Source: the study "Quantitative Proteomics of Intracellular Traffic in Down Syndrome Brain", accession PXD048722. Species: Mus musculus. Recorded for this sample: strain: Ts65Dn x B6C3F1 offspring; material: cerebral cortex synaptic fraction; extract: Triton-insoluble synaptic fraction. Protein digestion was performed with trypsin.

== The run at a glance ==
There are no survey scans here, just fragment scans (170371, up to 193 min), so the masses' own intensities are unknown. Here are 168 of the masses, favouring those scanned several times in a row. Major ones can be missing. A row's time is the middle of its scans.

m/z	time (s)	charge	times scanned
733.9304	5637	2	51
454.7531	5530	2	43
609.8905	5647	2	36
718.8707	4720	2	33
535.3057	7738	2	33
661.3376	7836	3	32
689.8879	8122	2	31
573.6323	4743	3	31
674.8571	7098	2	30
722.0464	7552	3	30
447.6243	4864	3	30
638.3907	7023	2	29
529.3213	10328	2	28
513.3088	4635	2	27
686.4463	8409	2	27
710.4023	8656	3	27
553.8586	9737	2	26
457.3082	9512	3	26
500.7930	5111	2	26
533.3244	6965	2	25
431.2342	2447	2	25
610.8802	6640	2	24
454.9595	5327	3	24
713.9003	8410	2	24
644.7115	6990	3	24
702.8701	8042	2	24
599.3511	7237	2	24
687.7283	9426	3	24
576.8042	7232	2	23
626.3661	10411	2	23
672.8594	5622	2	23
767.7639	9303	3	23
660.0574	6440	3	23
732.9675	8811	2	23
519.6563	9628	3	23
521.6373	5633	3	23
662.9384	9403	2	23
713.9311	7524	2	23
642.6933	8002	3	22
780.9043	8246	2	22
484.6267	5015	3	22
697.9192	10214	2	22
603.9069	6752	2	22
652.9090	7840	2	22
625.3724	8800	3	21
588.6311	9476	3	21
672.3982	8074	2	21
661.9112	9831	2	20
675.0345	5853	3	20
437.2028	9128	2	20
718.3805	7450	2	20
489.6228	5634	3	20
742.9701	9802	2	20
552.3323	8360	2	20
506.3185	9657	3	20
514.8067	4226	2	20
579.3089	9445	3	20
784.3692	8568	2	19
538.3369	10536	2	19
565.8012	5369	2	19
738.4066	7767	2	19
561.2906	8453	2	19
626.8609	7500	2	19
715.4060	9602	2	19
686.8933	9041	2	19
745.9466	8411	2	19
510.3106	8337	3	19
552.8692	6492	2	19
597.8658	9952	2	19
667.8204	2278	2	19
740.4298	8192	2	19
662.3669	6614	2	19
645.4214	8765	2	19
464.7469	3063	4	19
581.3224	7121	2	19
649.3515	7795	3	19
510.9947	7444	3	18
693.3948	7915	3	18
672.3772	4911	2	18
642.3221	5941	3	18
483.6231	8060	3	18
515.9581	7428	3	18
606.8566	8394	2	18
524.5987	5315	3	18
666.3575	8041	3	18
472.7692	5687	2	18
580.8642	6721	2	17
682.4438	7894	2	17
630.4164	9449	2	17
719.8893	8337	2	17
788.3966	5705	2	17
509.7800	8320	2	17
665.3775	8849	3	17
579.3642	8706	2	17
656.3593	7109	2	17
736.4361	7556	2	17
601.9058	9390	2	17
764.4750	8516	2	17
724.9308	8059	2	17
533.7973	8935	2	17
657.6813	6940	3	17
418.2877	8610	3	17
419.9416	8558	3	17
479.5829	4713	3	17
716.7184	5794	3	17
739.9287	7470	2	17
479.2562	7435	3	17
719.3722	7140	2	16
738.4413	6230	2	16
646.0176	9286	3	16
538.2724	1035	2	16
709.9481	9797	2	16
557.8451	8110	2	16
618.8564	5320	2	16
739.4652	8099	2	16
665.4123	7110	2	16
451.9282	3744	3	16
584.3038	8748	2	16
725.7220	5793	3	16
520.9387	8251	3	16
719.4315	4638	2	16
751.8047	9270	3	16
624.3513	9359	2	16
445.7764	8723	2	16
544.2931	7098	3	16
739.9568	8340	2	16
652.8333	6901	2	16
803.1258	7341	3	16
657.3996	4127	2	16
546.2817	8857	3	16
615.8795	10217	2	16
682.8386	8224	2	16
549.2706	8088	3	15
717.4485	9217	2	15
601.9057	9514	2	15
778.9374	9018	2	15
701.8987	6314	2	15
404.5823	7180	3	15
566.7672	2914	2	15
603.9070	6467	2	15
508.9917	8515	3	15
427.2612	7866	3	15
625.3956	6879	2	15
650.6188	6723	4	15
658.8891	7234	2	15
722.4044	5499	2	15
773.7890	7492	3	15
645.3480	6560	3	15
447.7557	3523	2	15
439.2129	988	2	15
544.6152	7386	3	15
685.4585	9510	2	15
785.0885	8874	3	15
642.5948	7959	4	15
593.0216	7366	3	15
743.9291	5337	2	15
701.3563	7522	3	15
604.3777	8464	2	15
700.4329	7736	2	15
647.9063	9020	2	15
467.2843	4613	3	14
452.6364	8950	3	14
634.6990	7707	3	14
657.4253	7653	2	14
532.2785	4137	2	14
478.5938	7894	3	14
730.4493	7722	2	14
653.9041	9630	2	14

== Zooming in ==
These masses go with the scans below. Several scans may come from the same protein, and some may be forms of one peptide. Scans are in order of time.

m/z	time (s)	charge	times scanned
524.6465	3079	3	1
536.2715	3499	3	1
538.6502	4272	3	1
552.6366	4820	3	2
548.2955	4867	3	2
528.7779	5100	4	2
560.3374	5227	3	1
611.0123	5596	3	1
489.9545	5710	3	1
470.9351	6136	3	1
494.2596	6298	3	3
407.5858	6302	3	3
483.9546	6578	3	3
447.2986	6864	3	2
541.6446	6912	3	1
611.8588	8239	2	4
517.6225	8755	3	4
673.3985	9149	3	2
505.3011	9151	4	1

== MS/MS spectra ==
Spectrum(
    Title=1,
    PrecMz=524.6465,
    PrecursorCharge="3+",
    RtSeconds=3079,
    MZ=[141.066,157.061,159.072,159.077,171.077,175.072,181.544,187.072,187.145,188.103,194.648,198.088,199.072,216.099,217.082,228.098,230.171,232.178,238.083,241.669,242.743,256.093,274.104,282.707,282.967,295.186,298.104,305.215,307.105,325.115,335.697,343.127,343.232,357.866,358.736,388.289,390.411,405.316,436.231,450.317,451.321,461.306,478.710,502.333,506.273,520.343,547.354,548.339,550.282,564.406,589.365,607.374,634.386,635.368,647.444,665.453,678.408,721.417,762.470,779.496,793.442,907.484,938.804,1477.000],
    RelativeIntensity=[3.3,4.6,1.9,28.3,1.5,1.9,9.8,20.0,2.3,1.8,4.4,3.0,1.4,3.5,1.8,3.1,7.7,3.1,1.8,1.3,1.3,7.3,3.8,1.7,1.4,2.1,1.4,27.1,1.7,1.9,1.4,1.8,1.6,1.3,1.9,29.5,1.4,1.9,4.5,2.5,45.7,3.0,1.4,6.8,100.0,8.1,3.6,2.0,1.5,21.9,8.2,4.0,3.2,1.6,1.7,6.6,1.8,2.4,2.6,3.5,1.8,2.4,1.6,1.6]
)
Assignment: DASSK[TMTpro]NTLK[TMTpro] 0.99
Annotation: y1 at 451.321, y2 at 564.406, y2++ at 282.707, y3 at 665.453, y4 at 779.496, b2 at 187.072, b3 at 274.104, b5 at 793.442, b6 at 907.484, y3-H2O at 647.444, y4-NH3 at 762.470, b3-H2O at 256.093, b4-H2O at 343.127, a2 at 159.077, int(SSK[TMTpro]-H2O) at 589.365, int(SSK[TMTpro]) at 607.374, int(SK[TMTpro]N) at 634.386, int(ASSK[TMTpro]) at 678.408, int(SSK[TMTpro]N) at 721.417, cleaved tag at 305.215

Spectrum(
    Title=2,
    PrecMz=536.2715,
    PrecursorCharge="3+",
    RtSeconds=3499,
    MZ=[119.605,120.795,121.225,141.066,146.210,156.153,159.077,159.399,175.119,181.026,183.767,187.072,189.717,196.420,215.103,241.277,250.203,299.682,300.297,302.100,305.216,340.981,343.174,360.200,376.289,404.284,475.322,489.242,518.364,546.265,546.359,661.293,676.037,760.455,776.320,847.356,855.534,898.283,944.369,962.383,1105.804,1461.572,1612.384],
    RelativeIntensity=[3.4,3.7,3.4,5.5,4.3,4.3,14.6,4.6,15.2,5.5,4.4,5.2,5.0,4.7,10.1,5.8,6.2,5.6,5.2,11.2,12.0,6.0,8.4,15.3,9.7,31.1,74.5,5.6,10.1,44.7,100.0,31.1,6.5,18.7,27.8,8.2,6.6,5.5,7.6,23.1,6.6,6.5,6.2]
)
Assignment: [TMTpro]-VAAVDADDGENAR 0.99
Annotation: y1 at 175.119, y3 at 360.200, y4 at 489.242, y5 at 546.265, y6 at 661.293, y7 at 776.320, y8 at 847.356, y9 at 962.383, b1 at 404.284, b2 at 475.322, b3 at 546.359, b5 at 760.455, y3-NH3 at 343.174, y9-H2O at 944.369, a1 at 376.289, a3 at 518.364, int(DA-CO) at 159.077, int(DA) at 187.072, int(VD) at 215.103, int(DAD) at 302.100, cleaved tag at 305.216

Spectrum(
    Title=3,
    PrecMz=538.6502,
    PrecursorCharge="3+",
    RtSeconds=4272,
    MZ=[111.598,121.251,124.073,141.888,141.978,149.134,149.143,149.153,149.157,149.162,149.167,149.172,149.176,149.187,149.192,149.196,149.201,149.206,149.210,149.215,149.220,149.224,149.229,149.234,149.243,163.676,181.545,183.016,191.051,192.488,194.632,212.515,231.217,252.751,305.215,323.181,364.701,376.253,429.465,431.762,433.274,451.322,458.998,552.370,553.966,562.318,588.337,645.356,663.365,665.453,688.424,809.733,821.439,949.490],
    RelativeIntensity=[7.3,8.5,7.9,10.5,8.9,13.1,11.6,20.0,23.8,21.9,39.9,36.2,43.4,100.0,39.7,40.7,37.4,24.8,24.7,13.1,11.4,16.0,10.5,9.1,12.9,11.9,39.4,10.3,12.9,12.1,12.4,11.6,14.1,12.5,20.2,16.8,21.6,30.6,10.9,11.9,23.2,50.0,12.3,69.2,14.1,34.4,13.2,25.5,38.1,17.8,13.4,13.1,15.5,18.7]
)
Assignment: [TMTpro]-AGETTGQLTK[TMTpro] 0.99
Annotation: y1 at 451.322, y2 at 552.370, y3 at 665.453, b1 at 376.253, b2 at 433.274, b3 at 562.318, b4 at 663.365, b6 at 821.439, b7 at 949.490, b4-H2O at 645.356, cleaved tag at 305.215

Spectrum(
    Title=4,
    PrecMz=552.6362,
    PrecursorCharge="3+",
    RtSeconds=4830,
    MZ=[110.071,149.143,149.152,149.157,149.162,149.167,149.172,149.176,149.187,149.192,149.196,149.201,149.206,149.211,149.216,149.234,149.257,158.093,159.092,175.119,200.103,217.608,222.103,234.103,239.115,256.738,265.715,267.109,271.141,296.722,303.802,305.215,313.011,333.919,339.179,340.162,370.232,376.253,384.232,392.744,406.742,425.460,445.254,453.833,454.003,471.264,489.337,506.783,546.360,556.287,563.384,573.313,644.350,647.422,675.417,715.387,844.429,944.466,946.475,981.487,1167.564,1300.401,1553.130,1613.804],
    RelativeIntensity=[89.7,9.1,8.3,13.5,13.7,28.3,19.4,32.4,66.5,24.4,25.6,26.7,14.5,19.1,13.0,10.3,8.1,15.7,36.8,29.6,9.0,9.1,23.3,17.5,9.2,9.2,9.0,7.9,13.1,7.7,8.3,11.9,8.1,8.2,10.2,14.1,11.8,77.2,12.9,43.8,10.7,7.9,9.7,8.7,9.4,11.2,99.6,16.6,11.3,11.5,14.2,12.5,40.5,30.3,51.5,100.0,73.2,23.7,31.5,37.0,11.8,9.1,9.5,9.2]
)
Assignment: [TMTpro]-ALWHEAAQAQAR 0.99
Annotation: y1 at 175.119, y4 at 445.254, y5 at 573.313, y6 at 644.350, y7 at 715.387, y8 at 844.429, y9 at 981.487, y10 at 1167.564, b1 at 376.253, b2 at 489.337, b3 at 675.417, b4++ at 406.742, b5++ at 471.264, b6++ at 506.783, y1-NH3 at 158.093, y5-NH3 at 556.287, a3 at 647.422, int(AQ) at 200.103, int(HE-CO) at 239.115, int(HE) at 267.109, int(AAQ) at 271.141, imm(H) at 110.071, imm(W) at 159.092, cleaved tag at 305.215

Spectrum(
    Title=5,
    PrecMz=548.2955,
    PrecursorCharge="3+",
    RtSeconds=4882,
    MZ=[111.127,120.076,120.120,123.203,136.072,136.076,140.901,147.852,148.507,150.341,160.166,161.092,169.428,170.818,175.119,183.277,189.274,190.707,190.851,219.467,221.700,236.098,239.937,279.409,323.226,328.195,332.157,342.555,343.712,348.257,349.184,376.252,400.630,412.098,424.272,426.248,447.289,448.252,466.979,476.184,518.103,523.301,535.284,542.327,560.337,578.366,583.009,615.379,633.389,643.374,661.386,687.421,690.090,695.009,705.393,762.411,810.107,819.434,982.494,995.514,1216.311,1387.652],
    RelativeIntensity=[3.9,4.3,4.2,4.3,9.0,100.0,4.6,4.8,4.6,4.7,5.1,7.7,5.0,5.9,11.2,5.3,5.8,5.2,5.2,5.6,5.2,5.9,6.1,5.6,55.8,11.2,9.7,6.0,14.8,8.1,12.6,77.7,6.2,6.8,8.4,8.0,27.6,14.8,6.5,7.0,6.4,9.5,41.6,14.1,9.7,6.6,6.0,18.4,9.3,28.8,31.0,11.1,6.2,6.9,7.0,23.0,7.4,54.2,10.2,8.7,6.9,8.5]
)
Assignment: [TMTpro]-APSTYGGGLSVSSR 0.99
Annotation: y1 at 175.119, y3 at 349.184, y4 at 448.252, y5 at 535.284, y7 at 705.393, y8 at 762.411, y9 at 819.434, y10 at 982.494, b1 at 376.252, b3 at 560.337, b4 at 661.386, b8 at 995.514, y3-NH3 at 332.157, b3-H2O at 542.327, b4-H2O at 643.374, a1 at 348.257, a4 at 633.389, imm(Y) at 136.076

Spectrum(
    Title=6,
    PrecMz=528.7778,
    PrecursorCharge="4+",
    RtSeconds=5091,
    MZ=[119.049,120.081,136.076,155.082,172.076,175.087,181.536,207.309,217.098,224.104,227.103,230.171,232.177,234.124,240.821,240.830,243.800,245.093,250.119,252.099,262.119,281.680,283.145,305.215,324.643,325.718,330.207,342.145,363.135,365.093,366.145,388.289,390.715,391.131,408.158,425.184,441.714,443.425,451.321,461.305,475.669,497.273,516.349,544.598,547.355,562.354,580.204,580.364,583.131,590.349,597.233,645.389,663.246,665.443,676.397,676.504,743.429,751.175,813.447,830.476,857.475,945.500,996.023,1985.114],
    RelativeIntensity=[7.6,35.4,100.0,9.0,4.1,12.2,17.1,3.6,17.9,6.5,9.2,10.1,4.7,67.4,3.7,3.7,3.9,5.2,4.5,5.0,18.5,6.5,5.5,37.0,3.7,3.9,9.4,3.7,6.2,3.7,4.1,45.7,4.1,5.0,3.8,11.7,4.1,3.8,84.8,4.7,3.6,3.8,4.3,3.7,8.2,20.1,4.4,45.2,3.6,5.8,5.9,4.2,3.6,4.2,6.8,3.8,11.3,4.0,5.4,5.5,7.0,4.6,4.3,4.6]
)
Assignment: NFYDGPEK[TMTpro]NYEK[TMTpro] 0.99
Annotation: y1 at 451.321, y2 at 580.364, y3 at 743.429, y4 at 857.475, y5++ at 645.389, b2 at 262.119, b3 at 425.184, b5 at 597.233, y2-H2O at 562.354, y2-H2O++ at 281.680, b2-NH3 at 245.093, b3-NH3 at 408.158, b5-NH3 at 580.204, a2 at 234.124, int(GP) at 155.082, int(PE) at 227.103, int(K[TMTpro]N) at 547.355, int(EK[TMTpro]N) at 676.397, imm(F) at 120.081, imm(Y) at 136.076, cleaved tag at 305.215

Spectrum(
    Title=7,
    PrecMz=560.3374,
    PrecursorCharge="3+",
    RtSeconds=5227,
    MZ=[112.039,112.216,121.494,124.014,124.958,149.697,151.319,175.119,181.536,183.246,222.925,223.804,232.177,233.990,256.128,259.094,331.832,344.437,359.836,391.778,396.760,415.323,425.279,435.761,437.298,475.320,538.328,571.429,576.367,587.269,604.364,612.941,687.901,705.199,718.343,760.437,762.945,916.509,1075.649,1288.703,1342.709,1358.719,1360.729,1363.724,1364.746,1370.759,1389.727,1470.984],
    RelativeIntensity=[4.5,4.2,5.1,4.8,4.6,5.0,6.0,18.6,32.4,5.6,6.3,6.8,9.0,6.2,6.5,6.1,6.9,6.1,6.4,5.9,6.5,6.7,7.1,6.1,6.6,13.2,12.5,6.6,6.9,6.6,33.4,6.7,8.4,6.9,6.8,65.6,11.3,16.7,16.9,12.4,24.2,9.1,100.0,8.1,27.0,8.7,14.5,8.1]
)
Assignment: [TMTpro]-GLEPEEK[TMTpro]LR 0.95
Annotation: y1 at 175.119, y4++ at 425.279, y6 at 1075.649, y6++ at 538.328, b2 at 475.320, b3 at 604.364, b7-NH3++ at 687.901, a3 at 576.367

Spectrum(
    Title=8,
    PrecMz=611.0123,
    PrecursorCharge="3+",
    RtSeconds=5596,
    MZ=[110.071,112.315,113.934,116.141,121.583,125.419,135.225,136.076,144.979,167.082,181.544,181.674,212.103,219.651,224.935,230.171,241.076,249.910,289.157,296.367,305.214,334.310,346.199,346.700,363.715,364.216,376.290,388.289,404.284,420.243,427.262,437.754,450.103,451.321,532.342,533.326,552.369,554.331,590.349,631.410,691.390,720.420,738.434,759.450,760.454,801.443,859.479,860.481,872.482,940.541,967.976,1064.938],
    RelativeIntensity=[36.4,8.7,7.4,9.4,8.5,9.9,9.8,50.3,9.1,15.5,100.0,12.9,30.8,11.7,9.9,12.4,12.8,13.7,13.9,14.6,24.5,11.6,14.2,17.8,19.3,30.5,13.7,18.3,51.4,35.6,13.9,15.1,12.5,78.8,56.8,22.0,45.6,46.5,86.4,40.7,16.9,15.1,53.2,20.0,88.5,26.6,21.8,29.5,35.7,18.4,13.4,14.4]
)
Assignment: [TMTpro]-DLGPNAVPAHCK[TMTpro] at M+1 0.99
Annotation: y1 at 451.321, y2 at 554.331, y3 at 691.390, y3++ at 346.199, y5 at 859.479, b1 at 420.243, b2 at 533.326, b3 at 590.349, b5 at 801.443, b6 at 872.482, imm(H) at 110.071, cleaved tag at 305.214, y3++ isotope at 346.700, y5 isotope at 860.481

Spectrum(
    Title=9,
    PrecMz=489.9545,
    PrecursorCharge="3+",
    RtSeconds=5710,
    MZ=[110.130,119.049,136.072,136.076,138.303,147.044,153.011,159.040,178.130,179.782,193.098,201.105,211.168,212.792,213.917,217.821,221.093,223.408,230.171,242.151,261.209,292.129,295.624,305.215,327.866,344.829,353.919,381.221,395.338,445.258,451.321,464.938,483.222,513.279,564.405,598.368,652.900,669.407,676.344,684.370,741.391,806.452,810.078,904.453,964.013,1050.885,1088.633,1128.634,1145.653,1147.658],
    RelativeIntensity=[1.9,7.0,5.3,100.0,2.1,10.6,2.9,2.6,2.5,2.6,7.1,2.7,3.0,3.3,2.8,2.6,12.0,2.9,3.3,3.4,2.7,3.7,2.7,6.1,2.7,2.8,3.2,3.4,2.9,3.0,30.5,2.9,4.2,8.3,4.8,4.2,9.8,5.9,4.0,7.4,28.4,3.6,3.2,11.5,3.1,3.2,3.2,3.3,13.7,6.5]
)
Assignment: YGAIRDIDLK[TMTpro] 0.99
Annotation: y1 at 451.321, y2 at 564.405, y9++ at 652.900, b2 at 221.093, b3 at 292.129, b6 at 676.344, b8 at 904.453, a2 at 193.098, int(GAI) at 242.151, imm(Y) at 136.076, cleaved tag at 305.215

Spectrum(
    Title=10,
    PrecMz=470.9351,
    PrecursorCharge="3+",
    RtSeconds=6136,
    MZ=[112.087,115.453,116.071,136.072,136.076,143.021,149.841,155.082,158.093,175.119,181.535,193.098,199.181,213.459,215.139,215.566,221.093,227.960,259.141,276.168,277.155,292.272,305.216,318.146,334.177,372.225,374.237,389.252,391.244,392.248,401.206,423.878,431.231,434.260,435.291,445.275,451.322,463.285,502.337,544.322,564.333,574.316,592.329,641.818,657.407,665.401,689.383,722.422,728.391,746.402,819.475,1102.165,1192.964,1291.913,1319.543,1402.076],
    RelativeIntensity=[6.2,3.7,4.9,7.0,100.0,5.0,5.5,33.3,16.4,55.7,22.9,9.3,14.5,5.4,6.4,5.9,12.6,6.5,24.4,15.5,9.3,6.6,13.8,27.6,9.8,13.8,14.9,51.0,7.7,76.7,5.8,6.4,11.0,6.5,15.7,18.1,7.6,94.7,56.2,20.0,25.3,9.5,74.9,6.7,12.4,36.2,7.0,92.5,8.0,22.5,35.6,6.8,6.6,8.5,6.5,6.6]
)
Assignment: [TMTpro]-SAEPGYLLTR 0.99
Annotation: y1 at 175.119, y2 at 276.168, y3 at 389.252, y4 at 502.337, y5 at 665.401, y6 at 722.422, y7 at 819.475, b1 at 392.248, b2 at 463.285, b3 at 592.329, b4 at 689.383, b5 at 746.402, y1-NH3 at 158.093, y2-NH3 at 259.141, y3-NH3 at 372.225, b2-H2O at 445.275, b3-H2O at 574.316, b5-H2O at 728.391, a2 at 435.291, a3 at 564.333, int(PG) at 155.082, int(GY-CO) at 193.098, int(LT) at 215.139, int(GY) at 221.093, int(YL) at 277.155, int(PGY) at 318.146, int(GYL) at 334.177, int(PGYL) at 431.231, imm(R-NH3) at 112.087, imm(Y) at 136.076, cleaved tag at 305.216

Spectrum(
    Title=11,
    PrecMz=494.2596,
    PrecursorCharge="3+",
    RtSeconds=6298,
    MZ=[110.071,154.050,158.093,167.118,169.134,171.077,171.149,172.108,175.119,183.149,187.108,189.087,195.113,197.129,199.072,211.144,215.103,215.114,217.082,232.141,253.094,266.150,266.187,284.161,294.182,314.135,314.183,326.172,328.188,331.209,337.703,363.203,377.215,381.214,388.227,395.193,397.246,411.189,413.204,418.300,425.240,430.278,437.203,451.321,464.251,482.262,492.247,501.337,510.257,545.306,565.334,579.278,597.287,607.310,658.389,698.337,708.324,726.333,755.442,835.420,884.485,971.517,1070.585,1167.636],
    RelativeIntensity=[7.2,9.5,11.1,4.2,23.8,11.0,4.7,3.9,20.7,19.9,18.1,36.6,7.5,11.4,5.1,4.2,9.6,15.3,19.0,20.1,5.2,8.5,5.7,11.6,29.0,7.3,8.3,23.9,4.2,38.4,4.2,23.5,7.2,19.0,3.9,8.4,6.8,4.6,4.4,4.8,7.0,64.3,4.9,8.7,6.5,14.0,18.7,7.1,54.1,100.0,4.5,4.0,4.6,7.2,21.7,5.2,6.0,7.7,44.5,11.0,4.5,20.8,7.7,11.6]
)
Assignment: SEPPVSEPLDVVGR 0.99
Annotation: y1 at 175.119, y2 at 232.141, y3 at 331.209, y4 at 430.278, y5 at 545.306, y6 at 658.389, y7 at 755.442, y8 at 884.485, y9 at 971.517, y10 at 1070.585, y11 at 1167.636, b2 at 217.082, b3 at 314.135, b4 at 411.189, b5 at 510.257, b6 at 597.287, b7 at 726.333, y1-NH3 at 158.093, y2-NH3 at 215.114, y3-NH3 at 314.183, b2-H2O at 199.072, b5-H2O at 492.247, b6-H2O at 579.278, b7-H2O at 708.324, a2 at 189.087, a5 at 482.262, a7 at 698.337, int(PP-CO) at 167.118, int(PV-CO) at 169.134, int(PL-CO) at 183.149, int(VS) at 187.108, int(PP) at 195.113, int(PV) at 197.129, int(PL) at 211.144, int(DV) at 215.103, int(PVS-H2O) at 266.150, int(PVS) at 284.161, int(PPV) at 294.182, int(PLD) at 326.172, int(LDV) at 328.188, int(PPVS) at 381.214, int(PVSE) at 413.204, int(PLDV) at 425.240, int(PPVSEP) at 607.310

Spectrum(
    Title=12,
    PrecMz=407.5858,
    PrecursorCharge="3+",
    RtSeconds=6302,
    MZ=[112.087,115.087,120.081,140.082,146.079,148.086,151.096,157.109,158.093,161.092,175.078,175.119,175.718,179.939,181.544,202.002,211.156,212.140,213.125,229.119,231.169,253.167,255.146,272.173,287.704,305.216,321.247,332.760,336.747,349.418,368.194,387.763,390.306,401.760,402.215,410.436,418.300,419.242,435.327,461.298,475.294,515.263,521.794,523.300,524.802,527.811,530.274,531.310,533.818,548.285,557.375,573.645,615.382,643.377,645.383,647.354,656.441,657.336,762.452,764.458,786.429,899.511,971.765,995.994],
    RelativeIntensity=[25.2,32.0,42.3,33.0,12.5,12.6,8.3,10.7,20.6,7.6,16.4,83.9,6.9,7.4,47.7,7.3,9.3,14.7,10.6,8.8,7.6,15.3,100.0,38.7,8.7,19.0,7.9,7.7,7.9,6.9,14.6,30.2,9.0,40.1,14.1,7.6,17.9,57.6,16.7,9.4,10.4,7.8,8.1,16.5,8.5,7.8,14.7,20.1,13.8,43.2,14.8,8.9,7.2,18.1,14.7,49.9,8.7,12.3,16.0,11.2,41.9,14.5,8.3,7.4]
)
Assignment: [TMTpro]-LRVEFPR 0.99
Annotation: y1 at 175.119, y2 at 272.173, y3 at 419.242, y4 at 548.285, y5 at 647.354, b1 at 418.300, b2++ at 287.704, b4++ at 401.760, b5++ at 475.294, y1-H2O at 157.109, y1-NH3 at 158.093, y2-NH3 at 255.146, y3-NH3 at 402.215, y4-H2O at 530.274, y6-NH3 at 786.429, b2-NH3 at 557.375, b3-NH3 at 656.441, a1 at 390.306, int(VE) at 229.119, imm(R-NH3) at 112.087, imm(F) at 120.081, cleaved tag at 305.216

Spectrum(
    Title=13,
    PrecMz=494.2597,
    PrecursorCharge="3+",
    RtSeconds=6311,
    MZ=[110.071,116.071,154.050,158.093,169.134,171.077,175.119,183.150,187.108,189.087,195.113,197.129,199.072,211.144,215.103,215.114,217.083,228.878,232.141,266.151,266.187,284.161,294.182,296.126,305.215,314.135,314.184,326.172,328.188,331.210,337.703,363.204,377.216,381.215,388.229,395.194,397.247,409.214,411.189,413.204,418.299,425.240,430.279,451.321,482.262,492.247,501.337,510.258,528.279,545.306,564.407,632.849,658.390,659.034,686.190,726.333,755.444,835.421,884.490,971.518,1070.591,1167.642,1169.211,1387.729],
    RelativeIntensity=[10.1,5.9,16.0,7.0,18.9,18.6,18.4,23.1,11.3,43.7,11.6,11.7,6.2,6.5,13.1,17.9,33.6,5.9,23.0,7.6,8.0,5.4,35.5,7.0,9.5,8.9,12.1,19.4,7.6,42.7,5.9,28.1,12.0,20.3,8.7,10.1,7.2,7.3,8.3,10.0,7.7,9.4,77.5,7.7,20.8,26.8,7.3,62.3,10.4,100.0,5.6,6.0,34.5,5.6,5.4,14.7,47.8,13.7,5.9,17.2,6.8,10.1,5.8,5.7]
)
Same precursor as scan 11 and at about the same time. The peaks in common include that scan's y4, y5, y6, y7, y8, y9, y10 and y11.
Assignment: SEPPVSEPLDVVGR 0.99
Annotation: y1 at 175.119, y2 at 232.141, y3 at 331.210, y4 at 430.279, y5 at 545.306, y6 at 658.390, y7 at 755.444, y8 at 884.490, y9 at 971.518, y10 at 1070.591, y11 at 1167.642, y12++ at 632.849, b2 at 217.083, b3 at 314.135, b4 at 411.189, b5 at 510.258, b7 at 726.333, y1-NH3 at 158.093, y2-NH3 at 215.114, y3-NH3 at 314.184, y5-NH3 at 528.279, b2-H2O at 199.072, b3-H2O at 296.126, b5-H2O at 492.247, a2 at 189.087, a5 at 482.262, int(PV-CO) at 169.134, int(PL-CO) at 183.150, int(VS) at 187.108, int(PP) at 195.113, int(PV) at 197.129, int(PL) at 211.144, int(DV) at 215.103, int(PVS-H2O) at 266.151, int(PVS) at 284.161, int(PPV) at 294.182, int(PLD) at 326.172, int(LDV) at 328.188, int(PPVS) at 381.215, int(PVSE) at 413.204, int(PLDV) at 425.240

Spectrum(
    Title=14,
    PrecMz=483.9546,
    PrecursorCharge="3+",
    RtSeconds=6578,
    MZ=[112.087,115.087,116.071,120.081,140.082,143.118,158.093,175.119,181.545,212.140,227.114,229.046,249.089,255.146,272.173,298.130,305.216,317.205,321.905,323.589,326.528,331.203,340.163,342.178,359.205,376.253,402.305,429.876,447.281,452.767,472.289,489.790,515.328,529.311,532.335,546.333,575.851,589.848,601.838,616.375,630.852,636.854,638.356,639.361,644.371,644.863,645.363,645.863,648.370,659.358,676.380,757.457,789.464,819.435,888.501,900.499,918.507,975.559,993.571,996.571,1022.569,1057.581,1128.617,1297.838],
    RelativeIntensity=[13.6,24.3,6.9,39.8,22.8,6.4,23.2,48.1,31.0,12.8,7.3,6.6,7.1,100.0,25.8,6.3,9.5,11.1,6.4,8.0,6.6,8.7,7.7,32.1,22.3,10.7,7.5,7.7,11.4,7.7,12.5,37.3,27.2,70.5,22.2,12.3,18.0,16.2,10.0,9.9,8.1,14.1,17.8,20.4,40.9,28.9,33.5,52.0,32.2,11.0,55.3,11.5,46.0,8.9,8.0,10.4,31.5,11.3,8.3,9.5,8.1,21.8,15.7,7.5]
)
Assignment: [TMTpro]-ARELFGLSPR 0.99
Annotation: y1 at 175.119, y2 at 272.173, y3 at 359.205, y4 at 472.289, y5 at 529.311, y6 at 676.380, y7 at 789.464, y8 at 918.507, b1 at 376.253, b3++ at 331.203, b6++ at 489.790, b7++ at 546.333, b8++ at 589.848, y1-NH3 at 158.093, y2-NH3 at 255.146, y3-NH3 at 342.178, y6-NH3 at 659.358, y8-H2O at 900.499, y9-NH3 at 1057.581, b2-NH3 at 515.328, b3-NH3 at 644.371, b4-NH3 at 757.457, b5-NH3++ at 452.767, imm(R-NH3) at 112.087, imm(F) at 120.081, cleaved tag at 305.216

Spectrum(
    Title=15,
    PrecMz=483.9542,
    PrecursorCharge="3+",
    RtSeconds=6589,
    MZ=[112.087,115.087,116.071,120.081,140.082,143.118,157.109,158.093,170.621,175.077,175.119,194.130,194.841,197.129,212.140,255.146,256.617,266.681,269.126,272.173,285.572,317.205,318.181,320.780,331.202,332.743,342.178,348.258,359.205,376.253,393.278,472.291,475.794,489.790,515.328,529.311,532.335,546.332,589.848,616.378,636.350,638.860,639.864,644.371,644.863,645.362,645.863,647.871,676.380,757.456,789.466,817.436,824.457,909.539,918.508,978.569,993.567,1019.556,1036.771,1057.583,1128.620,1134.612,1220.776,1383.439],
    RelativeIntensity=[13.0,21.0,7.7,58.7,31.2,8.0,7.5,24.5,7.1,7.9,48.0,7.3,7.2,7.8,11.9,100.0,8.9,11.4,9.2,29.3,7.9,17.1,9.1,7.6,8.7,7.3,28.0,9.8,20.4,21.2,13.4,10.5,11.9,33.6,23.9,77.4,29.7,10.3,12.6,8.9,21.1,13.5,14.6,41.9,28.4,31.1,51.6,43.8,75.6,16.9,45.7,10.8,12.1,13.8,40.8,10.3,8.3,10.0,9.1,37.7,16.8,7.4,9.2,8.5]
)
The same precursor as scan 14 and at about the same time. The peaks in common include scan 14's y1, y2, y3, y4, y5, y6, y7 and y8.
Assignment: [TMTpro]-ARELFGLSPR 0.99
Annotation: y1 at 175.119, y2 at 272.173, y3 at 359.205, y4 at 472.291, y5 at 529.311, y6 at 676.380, y7 at 789.466, y8 at 918.508, b1 at 376.253, b2++ at 266.681, b3++ at 331.202, b6 at 978.569, b6++ at 489.790, b7++ at 546.332, b8++ at 589.848, y1-H2O at 157.109, y1-NH3 at 158.093, y2-NH3 at 255.146, y3-NH3 at 342.178, y9-NH3 at 1057.583, b2-NH3 at 515.328, b3-NH3 at 644.371, b4-NH3 at 757.456, a1 at 348.258, int(LFG) at 318.181, imm(R-NH3) at 112.087, imm(F) at 120.081

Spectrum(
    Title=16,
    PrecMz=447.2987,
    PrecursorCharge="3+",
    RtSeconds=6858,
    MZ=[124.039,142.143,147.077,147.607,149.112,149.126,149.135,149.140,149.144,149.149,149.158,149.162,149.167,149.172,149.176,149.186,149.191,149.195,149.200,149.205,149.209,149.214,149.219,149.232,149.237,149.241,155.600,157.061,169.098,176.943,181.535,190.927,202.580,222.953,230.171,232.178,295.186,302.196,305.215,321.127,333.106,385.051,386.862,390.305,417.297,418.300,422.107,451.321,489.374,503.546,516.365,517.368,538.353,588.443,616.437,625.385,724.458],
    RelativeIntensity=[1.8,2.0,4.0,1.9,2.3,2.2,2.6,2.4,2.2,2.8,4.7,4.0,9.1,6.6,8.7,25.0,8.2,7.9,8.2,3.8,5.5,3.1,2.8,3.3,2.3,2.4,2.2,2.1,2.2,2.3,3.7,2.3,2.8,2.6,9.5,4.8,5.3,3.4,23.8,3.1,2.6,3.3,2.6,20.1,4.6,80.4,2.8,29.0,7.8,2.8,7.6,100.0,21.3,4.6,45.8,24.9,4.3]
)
Assignment: [TMTpro]-IVVVSSK[TMTpro] 0.99
Annotation: y1 at 451.321, y2 at 538.353, y3 at 625.385, y4 at 724.458, b1 at 418.300, b2 at 517.368, b3 at 616.437, a1 at 390.305, a2 at 489.374, a3 at 588.443, cleaved tag at 305.215

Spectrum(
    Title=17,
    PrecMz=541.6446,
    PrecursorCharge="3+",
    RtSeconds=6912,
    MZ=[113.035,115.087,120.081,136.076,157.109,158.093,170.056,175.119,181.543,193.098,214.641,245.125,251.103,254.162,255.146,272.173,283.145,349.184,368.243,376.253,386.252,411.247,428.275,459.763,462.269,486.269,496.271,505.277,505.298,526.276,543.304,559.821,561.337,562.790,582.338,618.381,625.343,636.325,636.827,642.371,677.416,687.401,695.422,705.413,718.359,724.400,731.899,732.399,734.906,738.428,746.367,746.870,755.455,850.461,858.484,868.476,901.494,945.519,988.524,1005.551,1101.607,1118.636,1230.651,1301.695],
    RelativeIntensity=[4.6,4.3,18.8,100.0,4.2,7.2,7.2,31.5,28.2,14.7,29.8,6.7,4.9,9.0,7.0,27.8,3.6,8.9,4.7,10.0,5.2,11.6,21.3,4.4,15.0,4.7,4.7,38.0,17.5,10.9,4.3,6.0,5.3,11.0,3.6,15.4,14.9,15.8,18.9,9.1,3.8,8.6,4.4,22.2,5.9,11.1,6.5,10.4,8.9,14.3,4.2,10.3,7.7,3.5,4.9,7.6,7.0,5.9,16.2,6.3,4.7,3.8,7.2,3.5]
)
Assignment: [TMTpro]-AELSYLVDRPR 0.99
Annotation: y1 at 175.119, y2 at 272.173, y3 at 428.275, y3++ at 214.641, y4 at 543.304, y5 at 642.371, y6 at 755.455, y7++ at 459.763, y8 at 1005.551, y9 at 1118.636, y9++ at 559.821, b1 at 376.253, b2 at 505.298, b3 at 618.381, b4 at 705.413, b5 at 868.476, y1-H2O at 157.109, y1-NH3 at 158.093, y2-H2O at 254.162, y2-NH3 at 255.146, y3-NH3 at 411.247, y4-NH3 at 526.276, y5-NH3 at 625.343, y6-NH3 at 738.428, y7-NH3 at 901.494, y8-NH3 at 988.524, y9-NH3 at 1101.607, y10-NH3 at 1230.651, b4-H2O at 687.401, b5-H2O at 850.461, a4 at 677.416, int(SY) at 251.103, imm(Y) at 136.076

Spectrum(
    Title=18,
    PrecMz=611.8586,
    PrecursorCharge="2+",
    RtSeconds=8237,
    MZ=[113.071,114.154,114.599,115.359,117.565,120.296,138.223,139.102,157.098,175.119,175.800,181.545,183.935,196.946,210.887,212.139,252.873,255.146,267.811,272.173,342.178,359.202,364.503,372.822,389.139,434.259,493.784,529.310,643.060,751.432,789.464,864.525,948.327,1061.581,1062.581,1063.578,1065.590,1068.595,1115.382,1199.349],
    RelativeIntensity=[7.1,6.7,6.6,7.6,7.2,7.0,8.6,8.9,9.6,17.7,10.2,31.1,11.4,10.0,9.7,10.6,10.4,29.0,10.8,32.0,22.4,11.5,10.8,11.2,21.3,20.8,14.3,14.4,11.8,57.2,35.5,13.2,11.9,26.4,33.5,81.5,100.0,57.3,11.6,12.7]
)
Relative to scan 15, the neutral mass is about 227.14 Da lighter. The peaks in common include scan 15's y1, y2, y3, y5 and y7. Shifted by that mass: scan 15's b6 to 751.432 (b4 here).
Assignment: [TMTpro]-ELFGLSPR 0.99
Annotation: y1 at 175.119, y2 at 272.173, y3 at 359.202, y5 at 529.310, y7 at 789.464, b1 at 434.259, b4 at 751.432, b5 at 864.525, y2-NH3 at 255.146, y3-NH3 at 342.178

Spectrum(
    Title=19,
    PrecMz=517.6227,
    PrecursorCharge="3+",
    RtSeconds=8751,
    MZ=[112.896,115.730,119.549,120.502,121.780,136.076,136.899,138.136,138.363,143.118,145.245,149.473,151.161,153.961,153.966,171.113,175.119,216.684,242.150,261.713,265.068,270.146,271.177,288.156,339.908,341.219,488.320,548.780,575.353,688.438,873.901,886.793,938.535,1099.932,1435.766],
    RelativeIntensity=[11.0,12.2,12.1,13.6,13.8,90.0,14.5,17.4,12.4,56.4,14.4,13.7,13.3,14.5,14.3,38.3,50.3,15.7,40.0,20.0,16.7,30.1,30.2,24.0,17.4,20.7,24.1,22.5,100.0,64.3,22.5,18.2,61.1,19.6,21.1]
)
Assignment: VAAVGSQSYLSSILR 0.99
Annotation: y1 at 175.119, y4 at 488.320, y5 at 575.353, y6 at 688.438, y8 at 938.535, b2 at 171.113, b3 at 242.150, b4 at 341.219, y2-NH3 at 271.177, a2 at 143.118, int(LSS-H2O) at 270.146, int(LSS) at 288.156, imm(Y) at 136.076

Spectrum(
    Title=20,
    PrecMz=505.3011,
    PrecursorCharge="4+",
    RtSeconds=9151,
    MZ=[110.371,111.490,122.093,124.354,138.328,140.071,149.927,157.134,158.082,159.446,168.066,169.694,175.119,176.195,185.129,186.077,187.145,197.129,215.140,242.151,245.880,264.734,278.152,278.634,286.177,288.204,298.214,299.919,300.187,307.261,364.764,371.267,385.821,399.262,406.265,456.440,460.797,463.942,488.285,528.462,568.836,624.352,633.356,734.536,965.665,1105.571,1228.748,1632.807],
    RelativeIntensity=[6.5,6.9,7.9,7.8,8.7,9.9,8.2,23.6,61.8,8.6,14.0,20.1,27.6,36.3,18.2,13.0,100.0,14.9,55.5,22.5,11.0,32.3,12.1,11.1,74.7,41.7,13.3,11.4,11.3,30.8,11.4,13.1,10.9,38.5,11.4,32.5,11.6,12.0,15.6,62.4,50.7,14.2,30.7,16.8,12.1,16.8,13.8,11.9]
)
Assignment: TLAILQIESEK[TMTpro]AELR 0.99
Annotation: y1 at 175.119, y2 at 288.204, y4 at 488.285, y5++ at 460.797, y7++ at 568.836, y8++ at 633.356, b2 at 215.140, b3 at 286.177, b4 at 399.262, y8-H2O++ at 624.352, b2-H2O at 197.129, a2 at 187.145, a4 at 371.267, int(LA-CO) at 157.134, int(LA) at 185.129, int(LQ) at 242.151, int(LAI) at 298.214

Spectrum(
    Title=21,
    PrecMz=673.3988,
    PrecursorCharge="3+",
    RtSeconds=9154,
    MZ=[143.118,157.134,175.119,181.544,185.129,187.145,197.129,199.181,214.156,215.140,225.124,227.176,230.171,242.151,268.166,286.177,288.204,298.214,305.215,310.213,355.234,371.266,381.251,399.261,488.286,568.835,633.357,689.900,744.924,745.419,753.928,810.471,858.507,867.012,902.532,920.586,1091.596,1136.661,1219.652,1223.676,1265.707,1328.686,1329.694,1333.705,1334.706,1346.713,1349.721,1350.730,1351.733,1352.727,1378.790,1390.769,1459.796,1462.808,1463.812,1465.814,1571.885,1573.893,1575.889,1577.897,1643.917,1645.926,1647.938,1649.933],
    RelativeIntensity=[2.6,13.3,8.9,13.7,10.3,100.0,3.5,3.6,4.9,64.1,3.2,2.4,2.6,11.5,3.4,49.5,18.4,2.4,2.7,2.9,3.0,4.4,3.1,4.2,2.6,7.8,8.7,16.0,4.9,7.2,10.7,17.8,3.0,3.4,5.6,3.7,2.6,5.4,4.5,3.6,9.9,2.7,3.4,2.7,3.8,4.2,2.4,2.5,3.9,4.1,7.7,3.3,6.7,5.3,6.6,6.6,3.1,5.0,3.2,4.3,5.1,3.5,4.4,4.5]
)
Same neutral mass as scan 20, at another charge and at about the same time. Recurring here: scan 20's b2, b3, b4, y1, y2, y4, y7++ and y8++.
Assignment: TLAILQIESEK[TMTpro]AELR 0.99
Annotation: y1 at 175.119, y2 at 288.204, y4 at 488.286, y5 at 920.586, y7 at 1136.661, y7++ at 568.835, y8 at 1265.707, y8++ at 633.357, y9 at 1378.790, y9++ at 689.900, y10++ at 753.928, y11++ at 810.471, y12++ at 867.012, y13++ at 902.532, b2 at 215.140, b3 at 286.177, b4 at 399.261, y10-H2O++ at 744.924, y10-NH3++ at 745.419, y12-NH3++ at 858.507, b2-H2O at 197.129, b3-H2O at 268.166, b4-H2O at 381.251, a2 at 187.145, a4 at 371.266, int(LA-CO) at 157.134, int(LA) at 185.129, int(IL-CO) at 199.181, int(LQ-CO) at 214.156, int(IL) at 227.176, int(LQ) at 242.151, int(LAI) at 298.214, int(ILQ) at 355.234, cleaved tag at 305.215

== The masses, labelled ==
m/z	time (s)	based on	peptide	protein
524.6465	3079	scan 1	DASSK[TMTpro]NTLK[TMTpro]	Pacs1
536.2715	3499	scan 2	[TMTpro]-VAAVDADDGENAR	Pcdh10
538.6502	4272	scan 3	[TMTpro]-AGETTGQLTK[TMTpro]	Iap
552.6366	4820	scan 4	[TMTpro]-ALWHEAAQAQAR	Iap
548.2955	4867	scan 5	[TMTpro]-APSTYGGGLSVSSR	KRT16 of Homo sapiens (or a close relative), a contaminant
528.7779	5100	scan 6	NFYDGPEK[TMTpro]NYEK[TMTpro]	Ndufb5
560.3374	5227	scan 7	[TMTpro]-GLEPEEK[TMTpro]LR	Iap
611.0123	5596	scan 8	[TMTpro]-DLGPNAVPAHCK[TMTpro] at M+1	Pcdh10
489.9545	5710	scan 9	YGAIRDIDLK[TMTpro]	Srsf1
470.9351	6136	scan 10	[TMTpro]-SAEPGYLLTR	Pcdh10
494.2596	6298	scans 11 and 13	SEPPVSEPLDVVGR	Pacs1
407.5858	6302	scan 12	[TMTpro]-LRVEFPR	Srsf1 (or a close relative)
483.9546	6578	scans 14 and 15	[TMTpro]-ARELFGLSPR	Pcdh10
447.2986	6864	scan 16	[TMTpro]-IVVVSSK[TMTpro]	Rdh14
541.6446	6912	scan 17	[TMTpro]-AELSYLVDRPR	Pcdh10
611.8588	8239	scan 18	[TMTpro]-ELFGLSPR	Pcdh10
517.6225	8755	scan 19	VAAVGSQSYLSSILR	Pacs1
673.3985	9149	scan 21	TLAILQIESEK[TMTpro]AELR	Ndufb5
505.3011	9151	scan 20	TLAILQIESEK[TMTpro]AELR	Ndufb5

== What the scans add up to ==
- Scans 1, 11, 13 and 19: 3 peptides of Phosphofurin acidic cluster sorting protein 1 (Pacs1, Q8K212). These scans cover residues 624-638, 694-707 and 840-848 of its 961 residues.
- Scans 2, 8, 10, 14, 15, 17 and 18: 6 peptides of MKIAA1400 protein (Pcdh10, Q80TE2). These scans cover residues 355-364, 390-401, 651-673 and 941-951 of its 1098 residues.
- Scans 3, 4 and 7: 3 peptides of IgE-binding protein (Iap, P03975). These scans cover residues 68-76, 291-302 and 354-363 of its 557 residues.
- Scans 6, 20 and 21: 2 peptides of NADH dehydrogenase [ubiquinone] 1 beta subcomplex subunit 5, mitochondrial (Ndufb5, Q9CQH3). These scans cover residues 124-150 of its 189 residues.
- Scans 9 and 12: 2 peptides of Serine/arginine-rich splicing factor 1 (Srsf1, Q6PDM2). These scans cover residues 39-48 and 84-90 of its 248 residues. 1 of the peptides could also come from a close relative.